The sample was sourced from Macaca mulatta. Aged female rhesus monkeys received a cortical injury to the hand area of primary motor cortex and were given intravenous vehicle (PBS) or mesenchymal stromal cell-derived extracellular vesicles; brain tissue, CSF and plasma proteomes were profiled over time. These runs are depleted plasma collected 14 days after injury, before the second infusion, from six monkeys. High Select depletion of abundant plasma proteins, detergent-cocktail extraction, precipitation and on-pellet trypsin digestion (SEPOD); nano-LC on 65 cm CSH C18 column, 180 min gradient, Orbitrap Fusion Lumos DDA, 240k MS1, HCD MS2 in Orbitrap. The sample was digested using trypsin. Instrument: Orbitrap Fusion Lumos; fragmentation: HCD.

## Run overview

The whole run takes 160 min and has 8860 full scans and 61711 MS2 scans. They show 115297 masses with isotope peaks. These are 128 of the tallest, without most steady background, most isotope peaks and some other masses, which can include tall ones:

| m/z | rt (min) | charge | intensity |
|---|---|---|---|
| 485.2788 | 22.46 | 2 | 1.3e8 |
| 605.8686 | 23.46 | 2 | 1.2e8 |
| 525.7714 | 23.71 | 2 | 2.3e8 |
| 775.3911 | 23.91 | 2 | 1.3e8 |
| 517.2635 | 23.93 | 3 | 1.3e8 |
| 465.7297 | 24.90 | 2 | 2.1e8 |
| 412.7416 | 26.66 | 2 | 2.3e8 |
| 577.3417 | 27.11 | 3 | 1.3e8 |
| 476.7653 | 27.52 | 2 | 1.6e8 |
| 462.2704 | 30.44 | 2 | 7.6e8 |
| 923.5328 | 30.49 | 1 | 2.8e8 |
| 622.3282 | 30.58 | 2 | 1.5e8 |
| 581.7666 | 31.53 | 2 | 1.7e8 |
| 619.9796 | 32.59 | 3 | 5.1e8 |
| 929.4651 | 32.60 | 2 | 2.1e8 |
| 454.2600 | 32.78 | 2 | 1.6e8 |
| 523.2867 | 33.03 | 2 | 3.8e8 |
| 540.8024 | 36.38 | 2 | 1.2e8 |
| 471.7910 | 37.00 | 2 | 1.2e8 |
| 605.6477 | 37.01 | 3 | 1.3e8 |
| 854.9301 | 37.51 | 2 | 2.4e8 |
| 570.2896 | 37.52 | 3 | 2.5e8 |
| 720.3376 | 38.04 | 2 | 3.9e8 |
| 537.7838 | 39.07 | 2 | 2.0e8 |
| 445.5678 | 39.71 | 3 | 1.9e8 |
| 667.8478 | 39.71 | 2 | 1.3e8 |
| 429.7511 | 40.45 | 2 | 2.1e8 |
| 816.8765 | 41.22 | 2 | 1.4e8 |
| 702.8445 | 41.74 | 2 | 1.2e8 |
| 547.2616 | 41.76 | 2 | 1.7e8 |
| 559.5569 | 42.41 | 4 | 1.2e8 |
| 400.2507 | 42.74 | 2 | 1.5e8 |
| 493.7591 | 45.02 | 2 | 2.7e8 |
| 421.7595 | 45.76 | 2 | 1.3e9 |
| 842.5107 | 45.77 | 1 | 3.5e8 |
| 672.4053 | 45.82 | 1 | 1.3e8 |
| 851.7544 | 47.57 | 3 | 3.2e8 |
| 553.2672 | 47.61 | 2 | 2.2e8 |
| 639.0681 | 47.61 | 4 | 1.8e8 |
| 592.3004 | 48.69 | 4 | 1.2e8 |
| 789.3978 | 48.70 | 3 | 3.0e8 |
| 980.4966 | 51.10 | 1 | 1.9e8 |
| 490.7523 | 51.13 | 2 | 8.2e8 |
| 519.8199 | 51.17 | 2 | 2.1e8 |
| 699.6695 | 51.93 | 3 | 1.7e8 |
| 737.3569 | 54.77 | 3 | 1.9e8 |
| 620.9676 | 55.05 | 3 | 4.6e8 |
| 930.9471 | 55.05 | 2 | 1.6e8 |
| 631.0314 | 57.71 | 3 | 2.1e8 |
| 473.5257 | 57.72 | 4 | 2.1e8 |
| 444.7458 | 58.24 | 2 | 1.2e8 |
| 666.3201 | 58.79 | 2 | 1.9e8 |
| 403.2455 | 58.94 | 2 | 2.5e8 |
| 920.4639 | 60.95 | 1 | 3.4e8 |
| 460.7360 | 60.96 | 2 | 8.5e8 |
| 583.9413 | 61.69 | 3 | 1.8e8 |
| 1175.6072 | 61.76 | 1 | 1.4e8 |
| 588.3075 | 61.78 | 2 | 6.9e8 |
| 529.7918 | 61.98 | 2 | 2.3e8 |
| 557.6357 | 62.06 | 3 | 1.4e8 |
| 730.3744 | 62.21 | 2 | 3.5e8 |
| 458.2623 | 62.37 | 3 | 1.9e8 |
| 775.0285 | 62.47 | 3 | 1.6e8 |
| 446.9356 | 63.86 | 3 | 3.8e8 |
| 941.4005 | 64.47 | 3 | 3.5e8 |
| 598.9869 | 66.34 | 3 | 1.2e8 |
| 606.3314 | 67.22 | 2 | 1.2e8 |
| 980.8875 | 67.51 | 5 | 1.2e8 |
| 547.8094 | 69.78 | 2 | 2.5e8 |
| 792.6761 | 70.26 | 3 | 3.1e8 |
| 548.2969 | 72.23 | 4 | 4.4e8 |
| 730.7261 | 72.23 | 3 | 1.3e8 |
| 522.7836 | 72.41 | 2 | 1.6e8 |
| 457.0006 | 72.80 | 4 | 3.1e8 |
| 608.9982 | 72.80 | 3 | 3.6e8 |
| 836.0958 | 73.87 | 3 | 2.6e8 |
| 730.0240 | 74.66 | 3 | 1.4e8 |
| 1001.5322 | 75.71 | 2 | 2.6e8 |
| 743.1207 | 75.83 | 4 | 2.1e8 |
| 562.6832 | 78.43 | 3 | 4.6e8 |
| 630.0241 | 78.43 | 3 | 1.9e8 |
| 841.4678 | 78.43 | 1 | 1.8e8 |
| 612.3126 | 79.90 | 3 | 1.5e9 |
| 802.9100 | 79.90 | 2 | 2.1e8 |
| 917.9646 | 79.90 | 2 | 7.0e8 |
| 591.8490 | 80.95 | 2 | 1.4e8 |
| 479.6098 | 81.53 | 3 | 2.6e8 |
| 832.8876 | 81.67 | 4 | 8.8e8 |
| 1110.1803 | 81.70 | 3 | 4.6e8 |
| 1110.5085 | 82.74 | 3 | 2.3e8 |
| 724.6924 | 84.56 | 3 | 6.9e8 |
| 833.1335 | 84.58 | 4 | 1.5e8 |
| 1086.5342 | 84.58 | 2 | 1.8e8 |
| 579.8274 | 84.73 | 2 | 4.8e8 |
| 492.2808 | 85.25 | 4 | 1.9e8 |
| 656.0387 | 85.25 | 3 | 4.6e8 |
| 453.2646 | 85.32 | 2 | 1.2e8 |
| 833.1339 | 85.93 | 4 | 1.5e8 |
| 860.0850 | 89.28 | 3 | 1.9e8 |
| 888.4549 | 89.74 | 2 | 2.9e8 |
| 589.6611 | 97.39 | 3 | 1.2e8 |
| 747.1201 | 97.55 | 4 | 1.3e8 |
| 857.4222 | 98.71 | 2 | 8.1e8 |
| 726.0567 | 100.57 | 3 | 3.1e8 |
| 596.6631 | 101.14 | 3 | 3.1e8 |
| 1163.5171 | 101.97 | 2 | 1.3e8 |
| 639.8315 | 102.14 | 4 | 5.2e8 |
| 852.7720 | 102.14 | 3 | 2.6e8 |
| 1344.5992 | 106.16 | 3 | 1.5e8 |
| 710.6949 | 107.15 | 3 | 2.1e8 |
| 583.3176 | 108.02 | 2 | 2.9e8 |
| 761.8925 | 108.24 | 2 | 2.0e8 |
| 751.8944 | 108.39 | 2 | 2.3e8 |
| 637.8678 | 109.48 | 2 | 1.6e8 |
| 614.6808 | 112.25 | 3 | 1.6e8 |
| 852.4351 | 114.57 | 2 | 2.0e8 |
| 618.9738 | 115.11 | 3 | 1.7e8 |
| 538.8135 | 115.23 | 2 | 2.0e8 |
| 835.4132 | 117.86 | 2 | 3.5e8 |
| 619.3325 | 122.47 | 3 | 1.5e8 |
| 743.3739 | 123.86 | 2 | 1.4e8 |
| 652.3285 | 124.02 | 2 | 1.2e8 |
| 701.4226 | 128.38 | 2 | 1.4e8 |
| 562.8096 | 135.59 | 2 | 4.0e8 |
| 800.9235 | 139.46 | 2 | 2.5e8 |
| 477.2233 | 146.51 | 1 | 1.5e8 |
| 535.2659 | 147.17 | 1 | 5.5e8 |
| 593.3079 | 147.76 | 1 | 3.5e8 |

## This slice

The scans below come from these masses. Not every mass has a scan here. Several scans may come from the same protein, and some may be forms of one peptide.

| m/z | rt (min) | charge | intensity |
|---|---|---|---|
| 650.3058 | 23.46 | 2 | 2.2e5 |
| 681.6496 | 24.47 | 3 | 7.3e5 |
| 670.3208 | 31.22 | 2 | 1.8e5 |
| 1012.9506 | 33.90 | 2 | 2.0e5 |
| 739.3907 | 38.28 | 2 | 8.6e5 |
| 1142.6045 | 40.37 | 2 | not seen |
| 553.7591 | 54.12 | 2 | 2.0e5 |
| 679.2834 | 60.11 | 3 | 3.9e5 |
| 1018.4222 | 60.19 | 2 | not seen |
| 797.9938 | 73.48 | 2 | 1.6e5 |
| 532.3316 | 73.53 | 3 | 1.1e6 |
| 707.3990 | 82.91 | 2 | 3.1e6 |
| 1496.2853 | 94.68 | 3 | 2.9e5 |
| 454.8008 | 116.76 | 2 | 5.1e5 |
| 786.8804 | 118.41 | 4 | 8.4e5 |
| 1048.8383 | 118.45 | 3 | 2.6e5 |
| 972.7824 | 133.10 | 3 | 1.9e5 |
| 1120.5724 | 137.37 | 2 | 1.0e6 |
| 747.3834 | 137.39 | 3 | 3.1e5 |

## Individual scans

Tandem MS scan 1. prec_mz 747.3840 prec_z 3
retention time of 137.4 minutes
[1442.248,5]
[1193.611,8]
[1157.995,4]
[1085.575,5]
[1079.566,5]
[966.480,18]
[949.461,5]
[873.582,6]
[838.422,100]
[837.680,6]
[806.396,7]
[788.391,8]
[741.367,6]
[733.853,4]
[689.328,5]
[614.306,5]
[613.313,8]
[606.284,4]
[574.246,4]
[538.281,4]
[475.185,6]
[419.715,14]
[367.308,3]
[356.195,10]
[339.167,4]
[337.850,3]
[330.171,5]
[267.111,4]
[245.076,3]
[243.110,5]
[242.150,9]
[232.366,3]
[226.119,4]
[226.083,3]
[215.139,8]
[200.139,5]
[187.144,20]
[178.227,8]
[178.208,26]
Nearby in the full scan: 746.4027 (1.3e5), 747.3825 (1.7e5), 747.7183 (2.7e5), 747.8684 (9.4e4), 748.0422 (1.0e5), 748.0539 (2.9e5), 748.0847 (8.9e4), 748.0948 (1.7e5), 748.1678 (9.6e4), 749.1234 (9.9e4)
Peaks accounted for:
y4	613.31
y5 +Q	741.37
y6 +P	838.42
y6(2+)	419.72
y7 +Q	966.48
y8 +L	1079.57
y9 +N	1193.61
b2 +TL	215.14
b3 +D	330.17
b5 +EF	606.28
b7 +TV	806.40
y7-NH3	949.46
b7-H2O	788.39
a2	187.14
int QP	226.12
int IQ	242.15
int QN	243.11
int DE	245.08
int IQN	356.20
Match: TLDEFTVIQNLQPQYQFR - confident, 99%
Protein: Complement C1r subcomponent (C1R, F7DNJ5)

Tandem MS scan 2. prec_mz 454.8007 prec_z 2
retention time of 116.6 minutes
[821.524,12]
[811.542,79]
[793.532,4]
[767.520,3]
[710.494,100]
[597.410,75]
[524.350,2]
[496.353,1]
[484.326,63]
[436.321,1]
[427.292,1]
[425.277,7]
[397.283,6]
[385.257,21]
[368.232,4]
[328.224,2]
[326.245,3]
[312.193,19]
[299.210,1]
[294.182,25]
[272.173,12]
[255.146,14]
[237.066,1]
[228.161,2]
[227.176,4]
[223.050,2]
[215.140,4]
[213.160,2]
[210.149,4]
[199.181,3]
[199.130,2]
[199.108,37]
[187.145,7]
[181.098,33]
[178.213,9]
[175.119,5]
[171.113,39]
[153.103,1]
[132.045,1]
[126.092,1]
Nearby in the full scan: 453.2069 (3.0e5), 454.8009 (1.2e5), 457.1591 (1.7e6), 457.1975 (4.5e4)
Peaks accounted for:
y1 +R	175.12
y3 +PL	385.26
y4 +V	484.33
b2 +LI	227.18
b4 +PT	425.28
b5 +V	524.35
y3-NH3	368.23
a2	199.18
a4	397.28
a5	496.35
Match: LIPTVPLR - possible, 40%
Protein: U6 small nuclear RNA (adenine-(43)-N(6))-methyltransferase (EGK_08004, G7NHU2), if the peptide is right

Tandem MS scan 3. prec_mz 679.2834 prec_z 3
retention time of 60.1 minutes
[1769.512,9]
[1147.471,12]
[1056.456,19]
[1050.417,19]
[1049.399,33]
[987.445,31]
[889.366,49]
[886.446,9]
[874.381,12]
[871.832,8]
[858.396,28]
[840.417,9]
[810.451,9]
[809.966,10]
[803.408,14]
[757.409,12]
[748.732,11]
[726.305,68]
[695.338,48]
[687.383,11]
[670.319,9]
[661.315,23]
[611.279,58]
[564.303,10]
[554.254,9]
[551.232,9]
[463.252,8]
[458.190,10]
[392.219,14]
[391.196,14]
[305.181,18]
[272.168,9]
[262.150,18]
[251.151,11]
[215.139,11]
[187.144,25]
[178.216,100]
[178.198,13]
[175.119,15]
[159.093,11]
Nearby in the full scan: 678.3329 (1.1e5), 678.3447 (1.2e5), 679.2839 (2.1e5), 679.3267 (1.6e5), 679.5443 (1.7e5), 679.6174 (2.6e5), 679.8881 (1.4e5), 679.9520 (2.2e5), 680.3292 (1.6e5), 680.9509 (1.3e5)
Peaks accounted for:
y1 +R	175.12
y2 +S	262.15
y3 +E	391.20
y4 +Y	554.25
y5 +G	611.28
y6 +D	726.31
y7 +Y	889.37
y8 +C[Carbamidomethyl]	1049.40
b2 +LH	251.15
b6	695.34
b7 +Y	858.40
b8 +E	987.45
b9 +C[Carbamidomethyl]	1147.47
int TL-CO	187.14
int TL	215.14
Match: LHDTLDYEC[Carbamidomethyl]YDGYESR - confident, 99%
Protein: Sushi domain-containing protein (EGK_01829, G7MF06)

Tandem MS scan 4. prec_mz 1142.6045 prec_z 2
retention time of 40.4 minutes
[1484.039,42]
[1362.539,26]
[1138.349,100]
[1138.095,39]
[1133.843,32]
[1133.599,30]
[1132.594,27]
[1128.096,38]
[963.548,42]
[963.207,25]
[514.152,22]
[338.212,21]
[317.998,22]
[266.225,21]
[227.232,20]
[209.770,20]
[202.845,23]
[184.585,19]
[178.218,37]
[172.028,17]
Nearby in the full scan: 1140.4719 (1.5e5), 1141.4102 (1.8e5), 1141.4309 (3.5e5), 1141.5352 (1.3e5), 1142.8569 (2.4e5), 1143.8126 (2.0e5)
Peaks accounted for: none made
Match: no peptide assigned

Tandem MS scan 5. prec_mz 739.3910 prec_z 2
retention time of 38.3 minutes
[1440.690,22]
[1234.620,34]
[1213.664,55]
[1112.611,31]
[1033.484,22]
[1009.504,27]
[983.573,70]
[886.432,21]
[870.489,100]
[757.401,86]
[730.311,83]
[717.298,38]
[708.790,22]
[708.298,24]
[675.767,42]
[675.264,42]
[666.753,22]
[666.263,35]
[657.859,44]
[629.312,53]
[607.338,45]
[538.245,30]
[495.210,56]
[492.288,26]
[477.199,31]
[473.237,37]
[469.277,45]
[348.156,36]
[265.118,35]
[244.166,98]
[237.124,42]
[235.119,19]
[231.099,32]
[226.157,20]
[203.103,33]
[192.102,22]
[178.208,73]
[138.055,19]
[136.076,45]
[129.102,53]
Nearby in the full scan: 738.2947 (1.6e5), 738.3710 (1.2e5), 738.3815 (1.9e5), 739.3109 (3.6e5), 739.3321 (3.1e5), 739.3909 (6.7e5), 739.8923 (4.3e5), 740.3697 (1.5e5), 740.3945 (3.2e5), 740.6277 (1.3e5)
Peaks accounted for:
y2 +PK	244.17
y4 +PQ	469.28
y5 +C[Carbamidomethyl]	629.31
y6 +K	757.40
y7 +I	870.49
y8 +I	983.57
y8(2+)	492.29
y9 +E	1112.61
y10 +T	1213.66
y10(2+)	607.34
y11(2+) +T	657.86
b2 +YT	265.12
b4 +TE	495.21
b8	1009.50
b10 +PQ	1234.62
y1-H2O	129.10
y2-H2O	226.16
b3-H2O	348.16
b4-H2O	477.20
a2	237.12
int TT	203.10
int TE	231.10
imm(Y)	136.08
Match: YTTEIIKC[Carbamidomethyl]PQPK - confident, 99%
Protein: Complement C1r subcomponent (C1R, F7DNJ5)

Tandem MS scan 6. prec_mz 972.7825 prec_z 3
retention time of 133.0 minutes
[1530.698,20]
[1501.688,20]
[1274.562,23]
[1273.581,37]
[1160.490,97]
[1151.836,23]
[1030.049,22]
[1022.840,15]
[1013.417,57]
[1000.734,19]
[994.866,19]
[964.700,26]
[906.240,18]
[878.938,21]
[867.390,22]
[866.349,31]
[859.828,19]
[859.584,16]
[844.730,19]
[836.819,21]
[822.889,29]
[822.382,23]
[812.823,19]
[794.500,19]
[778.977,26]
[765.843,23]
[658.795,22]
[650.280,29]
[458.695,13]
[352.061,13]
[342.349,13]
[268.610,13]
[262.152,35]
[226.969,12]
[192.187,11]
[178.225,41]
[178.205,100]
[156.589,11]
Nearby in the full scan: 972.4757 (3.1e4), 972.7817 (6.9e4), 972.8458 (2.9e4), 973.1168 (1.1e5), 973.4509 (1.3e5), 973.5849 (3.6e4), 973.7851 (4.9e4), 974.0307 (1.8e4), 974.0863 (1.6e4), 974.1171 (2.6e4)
Peaks accounted for:
y2 +SR	262.15
y6	650.28
y8 +TD	866.35
y9 +F	1013.42
y10 +F	1160.49
y11 +L	1273.58
y13 +DL	1501.69
b12(2+)	658.80
b14 +VD	1530.70
b14(2+)	765.84
b15(2+) +L	822.38
b16(2+) +L	878.94
b15(2+)+i	822.89
Match: QRPPDFDTSSNAVDLLFFTDESGDSR - probable, 90%
Protein: Complement C1r subcomponent (C1R, F7DNJ5)

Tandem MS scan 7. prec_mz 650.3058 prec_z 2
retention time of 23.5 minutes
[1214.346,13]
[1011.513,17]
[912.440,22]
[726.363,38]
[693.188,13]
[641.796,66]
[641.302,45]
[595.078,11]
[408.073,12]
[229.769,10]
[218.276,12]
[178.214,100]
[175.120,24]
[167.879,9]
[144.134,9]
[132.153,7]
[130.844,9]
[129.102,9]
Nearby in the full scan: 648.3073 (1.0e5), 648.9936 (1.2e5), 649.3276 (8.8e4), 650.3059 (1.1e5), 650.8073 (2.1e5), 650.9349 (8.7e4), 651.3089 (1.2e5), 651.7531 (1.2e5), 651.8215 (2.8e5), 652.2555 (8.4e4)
Peaks accounted for:
y1 +R	175.12
y6	726.36
y7 +W	912.44
y8 +V	1011.51
precursor-H2O(2+)	641.30
precursor-NH3(2+)	641.80
Match: QC[Carbamidomethyl]VWGHNKDR - probable, 90%
Protein: Peptidase inhibitor 16 (PI16, F6RSK7)

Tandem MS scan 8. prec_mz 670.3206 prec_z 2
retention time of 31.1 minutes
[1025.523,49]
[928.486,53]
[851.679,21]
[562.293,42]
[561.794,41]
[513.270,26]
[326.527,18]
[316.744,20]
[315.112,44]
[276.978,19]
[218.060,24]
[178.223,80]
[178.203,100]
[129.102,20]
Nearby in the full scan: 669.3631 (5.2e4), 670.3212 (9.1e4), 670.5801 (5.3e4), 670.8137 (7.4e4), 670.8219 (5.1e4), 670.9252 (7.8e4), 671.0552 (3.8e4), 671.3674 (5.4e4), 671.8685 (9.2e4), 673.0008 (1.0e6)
Peaks accounted for:
y9	928.49
y10 +P	1025.52
y10(2+)	513.27
y11(2+) +P	561.79
b2 +C[Carbamidomethyl]G	218.06
b3 +P	315.11
y1-H2O	129.10
y11(2+)+i	562.29
Match: C[Carbamidomethyl]GPPPPISNGDTK - probable, 90%
Protein: Sushi domain-containing protein (EGK_01829, G7MF06)

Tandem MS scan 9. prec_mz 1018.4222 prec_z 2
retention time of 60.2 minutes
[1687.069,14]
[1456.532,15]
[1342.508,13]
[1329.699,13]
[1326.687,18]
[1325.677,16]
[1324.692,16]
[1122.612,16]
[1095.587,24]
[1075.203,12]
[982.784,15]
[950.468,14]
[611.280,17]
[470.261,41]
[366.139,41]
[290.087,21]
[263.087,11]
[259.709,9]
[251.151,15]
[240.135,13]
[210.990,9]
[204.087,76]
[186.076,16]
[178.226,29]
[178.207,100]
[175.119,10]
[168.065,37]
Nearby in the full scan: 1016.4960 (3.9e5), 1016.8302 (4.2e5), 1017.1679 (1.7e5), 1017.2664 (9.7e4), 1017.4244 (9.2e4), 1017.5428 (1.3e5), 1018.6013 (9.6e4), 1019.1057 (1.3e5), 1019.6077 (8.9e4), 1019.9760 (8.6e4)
The same neutral mass as scan 3, in a different charge state and at about the same time. The peaks in common include scan 3's b2, y1 and y5.
Peaks accounted for:
y1 +R	175.12
y5	611.28
y11	1456.53
b2 +LH	251.15
Match: LHDTLDYEC[Carbamidomethyl]YDGYESR - probable, 90%
Protein: Sushi domain-containing protein (EGK_01829, G7MF06)

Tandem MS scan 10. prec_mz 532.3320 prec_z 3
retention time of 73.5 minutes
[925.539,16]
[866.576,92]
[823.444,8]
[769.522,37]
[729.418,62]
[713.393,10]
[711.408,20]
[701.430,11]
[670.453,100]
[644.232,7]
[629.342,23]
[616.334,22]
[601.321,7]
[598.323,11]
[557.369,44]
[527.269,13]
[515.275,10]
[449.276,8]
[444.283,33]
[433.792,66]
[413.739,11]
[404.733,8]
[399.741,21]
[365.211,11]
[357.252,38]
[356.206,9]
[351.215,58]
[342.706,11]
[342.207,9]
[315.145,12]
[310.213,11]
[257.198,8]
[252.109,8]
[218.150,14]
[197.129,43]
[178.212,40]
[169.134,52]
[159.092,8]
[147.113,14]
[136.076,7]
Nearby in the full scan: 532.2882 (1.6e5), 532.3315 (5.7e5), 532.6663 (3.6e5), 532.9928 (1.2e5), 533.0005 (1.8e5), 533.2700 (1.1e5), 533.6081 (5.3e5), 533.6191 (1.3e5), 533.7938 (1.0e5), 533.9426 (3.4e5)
Peaks accounted for:
y1 +K	147.11
y3 +PL	357.25
y4 +S	444.28
y5 +I	557.37
y6 +I	670.45
y7 +V	769.52
y8 +P	866.58
y8(2+)	433.79
b2 +KK	257.20
b5 +EET	616.33
b6 +I	729.42
b6(2+)	365.21
b7(2+) +P	413.74
b8 +V	925.54
b5-H2O	598.32
b6-H2O	711.41
b6-H2O(2+)	356.21
b7-H2O(2+)	404.73
int PV-CO	169.13
int PV	197.13
int IPV	310.21
Match: KKEETIPVIISPLK - confident, 99%
Protein: Interleukin-1 receptor type 2 (EGK_05626, A0A8J8XTE9)

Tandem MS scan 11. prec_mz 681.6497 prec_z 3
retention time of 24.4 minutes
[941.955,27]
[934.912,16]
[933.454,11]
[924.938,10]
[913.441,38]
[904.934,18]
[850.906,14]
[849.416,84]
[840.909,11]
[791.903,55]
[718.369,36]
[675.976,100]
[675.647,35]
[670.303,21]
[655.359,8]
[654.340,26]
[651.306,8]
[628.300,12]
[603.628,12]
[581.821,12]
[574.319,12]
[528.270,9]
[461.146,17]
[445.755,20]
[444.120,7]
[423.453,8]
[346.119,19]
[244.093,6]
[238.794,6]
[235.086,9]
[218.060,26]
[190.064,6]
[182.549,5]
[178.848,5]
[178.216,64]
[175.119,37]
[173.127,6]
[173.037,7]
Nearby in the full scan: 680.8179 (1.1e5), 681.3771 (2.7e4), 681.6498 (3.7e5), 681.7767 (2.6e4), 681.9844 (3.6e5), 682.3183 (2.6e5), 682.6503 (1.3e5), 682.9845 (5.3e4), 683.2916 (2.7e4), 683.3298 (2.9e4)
Peaks accounted for: none made
Match: no reliable match

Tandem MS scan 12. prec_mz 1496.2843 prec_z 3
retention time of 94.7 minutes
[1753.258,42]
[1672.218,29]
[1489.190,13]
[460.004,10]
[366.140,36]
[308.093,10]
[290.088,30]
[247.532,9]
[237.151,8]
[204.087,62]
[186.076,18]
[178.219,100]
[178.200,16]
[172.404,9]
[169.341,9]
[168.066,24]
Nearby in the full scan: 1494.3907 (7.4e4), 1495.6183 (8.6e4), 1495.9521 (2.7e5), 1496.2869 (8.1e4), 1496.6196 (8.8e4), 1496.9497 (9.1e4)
Peaks accounted for: none made
Match: no peptide assigned

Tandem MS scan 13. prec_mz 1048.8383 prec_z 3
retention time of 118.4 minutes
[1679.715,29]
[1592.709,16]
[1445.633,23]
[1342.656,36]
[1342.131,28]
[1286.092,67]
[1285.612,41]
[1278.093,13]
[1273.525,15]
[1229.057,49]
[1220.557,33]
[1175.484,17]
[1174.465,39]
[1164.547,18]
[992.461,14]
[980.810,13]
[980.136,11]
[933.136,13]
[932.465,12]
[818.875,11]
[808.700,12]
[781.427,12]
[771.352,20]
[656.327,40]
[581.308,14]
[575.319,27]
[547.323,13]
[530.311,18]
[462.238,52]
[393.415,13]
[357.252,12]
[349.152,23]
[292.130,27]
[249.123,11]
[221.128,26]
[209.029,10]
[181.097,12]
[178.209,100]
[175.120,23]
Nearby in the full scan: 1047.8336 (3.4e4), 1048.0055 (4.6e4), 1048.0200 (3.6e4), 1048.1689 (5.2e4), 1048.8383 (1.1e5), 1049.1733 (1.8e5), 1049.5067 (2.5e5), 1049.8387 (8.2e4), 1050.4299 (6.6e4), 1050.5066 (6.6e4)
Peaks accounted for:
y1 +R	175.12
y5	656.33
y6 +D	771.35
y9 +C[Carbamidomethyl]QD	1174.47
y10 +V	1273.53
y12 +TA	1445.63
y13 +F	1592.71
y14 +S	1679.72
y20(2+)	1164.55
y21(2+) +E	1229.06
y22(2+) +I	1285.61
y23(2+) +L	1342.13
b4	462.24
b5 +L	575.32
y21-NH3(2+)	1220.56
a5	547.32
int FT-CO	221.13
int FT	249.12
int YQ	292.13
int GYQ	349.15
Match: LGYQLIEGNQVLHSFTAVC[Carbamidomethyl]QDDGTWHR - probable, 90%
Protein: Complement C1r subcomponent (C1R, F7DNJ5)

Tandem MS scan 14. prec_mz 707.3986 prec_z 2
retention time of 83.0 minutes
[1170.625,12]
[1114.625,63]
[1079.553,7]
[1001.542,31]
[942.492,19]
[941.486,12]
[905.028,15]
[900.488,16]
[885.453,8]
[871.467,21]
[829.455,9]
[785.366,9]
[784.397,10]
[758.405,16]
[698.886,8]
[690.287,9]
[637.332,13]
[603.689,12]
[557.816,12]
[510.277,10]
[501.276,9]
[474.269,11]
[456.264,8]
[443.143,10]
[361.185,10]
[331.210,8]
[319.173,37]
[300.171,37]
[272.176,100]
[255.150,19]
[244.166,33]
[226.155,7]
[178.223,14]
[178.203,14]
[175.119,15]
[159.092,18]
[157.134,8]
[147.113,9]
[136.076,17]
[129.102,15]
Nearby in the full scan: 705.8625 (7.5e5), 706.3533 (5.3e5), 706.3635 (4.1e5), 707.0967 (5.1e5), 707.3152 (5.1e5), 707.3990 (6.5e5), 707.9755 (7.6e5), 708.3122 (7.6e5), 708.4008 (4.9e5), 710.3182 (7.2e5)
Peaks accounted for:
y1 +K	147.11
y2 +P	244.17
y7	829.46
y8 +A	900.49
y9 +T	1001.54
y9(2+)	501.28
y10 +L	1114.63
y10(2+)	557.82
b2 +WI	300.17
b10	1170.63
y1-H2O	129.10
y2-H2O	226.16
a2	272.18
precursor-NH3(2+)	698.89
imm(Y)	136.08
imm(W)	159.09
Match: WILTAAHTLYPK - possible, 50% / WILTAAHTIYPK - possible, 50%
Leucine and isoleucine cannot be told apart here.
Protein: Complement C1r subcomponent (C1R, F7DNJ5)

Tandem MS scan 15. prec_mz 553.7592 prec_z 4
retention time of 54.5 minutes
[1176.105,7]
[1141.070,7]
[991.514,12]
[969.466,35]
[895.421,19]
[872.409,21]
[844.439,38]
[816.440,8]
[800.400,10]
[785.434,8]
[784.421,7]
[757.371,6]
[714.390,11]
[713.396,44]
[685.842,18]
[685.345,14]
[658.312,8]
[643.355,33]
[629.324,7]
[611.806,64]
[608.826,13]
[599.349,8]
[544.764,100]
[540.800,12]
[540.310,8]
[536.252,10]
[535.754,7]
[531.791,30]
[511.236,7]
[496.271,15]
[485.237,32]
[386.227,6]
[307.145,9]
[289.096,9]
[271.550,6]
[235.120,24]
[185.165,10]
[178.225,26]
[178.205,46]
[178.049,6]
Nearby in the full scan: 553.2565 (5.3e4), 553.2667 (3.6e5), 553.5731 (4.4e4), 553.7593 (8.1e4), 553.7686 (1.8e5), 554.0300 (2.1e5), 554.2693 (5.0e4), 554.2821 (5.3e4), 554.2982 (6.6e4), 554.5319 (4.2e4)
Peaks accounted for: none made
Match: no confident match

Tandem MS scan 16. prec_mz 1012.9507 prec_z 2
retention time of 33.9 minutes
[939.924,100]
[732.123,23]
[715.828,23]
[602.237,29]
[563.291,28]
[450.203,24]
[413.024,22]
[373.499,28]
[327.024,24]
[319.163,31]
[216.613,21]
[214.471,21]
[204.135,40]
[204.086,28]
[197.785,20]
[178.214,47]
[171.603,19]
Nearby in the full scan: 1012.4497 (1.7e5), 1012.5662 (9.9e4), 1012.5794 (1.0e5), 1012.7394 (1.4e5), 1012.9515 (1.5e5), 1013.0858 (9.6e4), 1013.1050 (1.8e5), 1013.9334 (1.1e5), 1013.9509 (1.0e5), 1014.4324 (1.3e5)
Peaks accounted for: none made
Match: no reliable match

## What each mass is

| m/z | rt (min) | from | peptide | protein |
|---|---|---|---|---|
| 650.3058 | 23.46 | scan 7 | QC[Carbamidomethyl]VWGHNKDR | PI16 |
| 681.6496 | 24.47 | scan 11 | not assigned | - |
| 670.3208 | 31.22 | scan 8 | C[Carbamidomethyl]GPPPPISNGDTK | Sushi domain-containing protein (G7MF06) |
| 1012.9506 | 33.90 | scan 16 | not assigned | - |
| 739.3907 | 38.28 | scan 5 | YTTEIIKC[Carbamidomethyl]PQPK | C1R |
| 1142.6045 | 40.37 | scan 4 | not assigned | - |
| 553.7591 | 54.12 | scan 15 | not assigned | - |
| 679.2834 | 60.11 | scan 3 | LHDTLDYEC[Carbamidomethyl]YDGYESR | Sushi domain-containing protein (G7MF06) |
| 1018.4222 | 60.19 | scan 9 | LHDTLDYEC[Carbamidomethyl]YDGYESR | Sushi domain-containing protein (G7MF06) |
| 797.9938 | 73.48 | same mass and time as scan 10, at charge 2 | KKEETIPVIISPLK | Interleukin-1 receptor type 2 (A0A8J8XTE9) |
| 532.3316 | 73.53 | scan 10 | KKEETIPVIISPLK | Interleukin-1 receptor type 2 (A0A8J8XTE9) |
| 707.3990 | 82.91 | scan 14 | WILTAAHTLYPK (I or L uncertain) | C1R |
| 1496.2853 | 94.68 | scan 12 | not assigned | - |
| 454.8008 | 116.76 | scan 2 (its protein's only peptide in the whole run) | LIPTVPLR (only a guess) | U6 small nuclear RNA (adenine-(43)-N(6))-methyltransferase (G7NHU2), if the peptide is right (rests on one peptide) |
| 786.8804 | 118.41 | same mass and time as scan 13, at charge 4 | LGYQLIEGNQVLHSFTAVC[Carbamidomethyl]QDDGTWHR | C1R |
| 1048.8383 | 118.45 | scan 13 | LGYQLIEGNQVLHSFTAVC[Carbamidomethyl]QDDGTWHR | C1R |
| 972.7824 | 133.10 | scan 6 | QRPPDFDTSSNAVDLLFFTDESGDSR | C1R |
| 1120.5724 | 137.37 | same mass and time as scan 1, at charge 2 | TLDEFTVIQNLQPQYQFR | C1R |
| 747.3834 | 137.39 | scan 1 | TLDEFTVIQNLQPQYQFR | C1R |

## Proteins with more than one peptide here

- Scans 1, 5, 6, 13 and 14: 5 peptides of Complement C1r subcomponent (C1R, F7DNJ5). These scans cover residues 274-299, 305-334, 343-369 and 499-510 of its 708 residues.
- Scans 3, 8 and 9: 2 peptides of Sushi domain-containing protein (EGK_01829, G7MF06). These scans cover residues 156-171 and 199-211 of its 319 residues.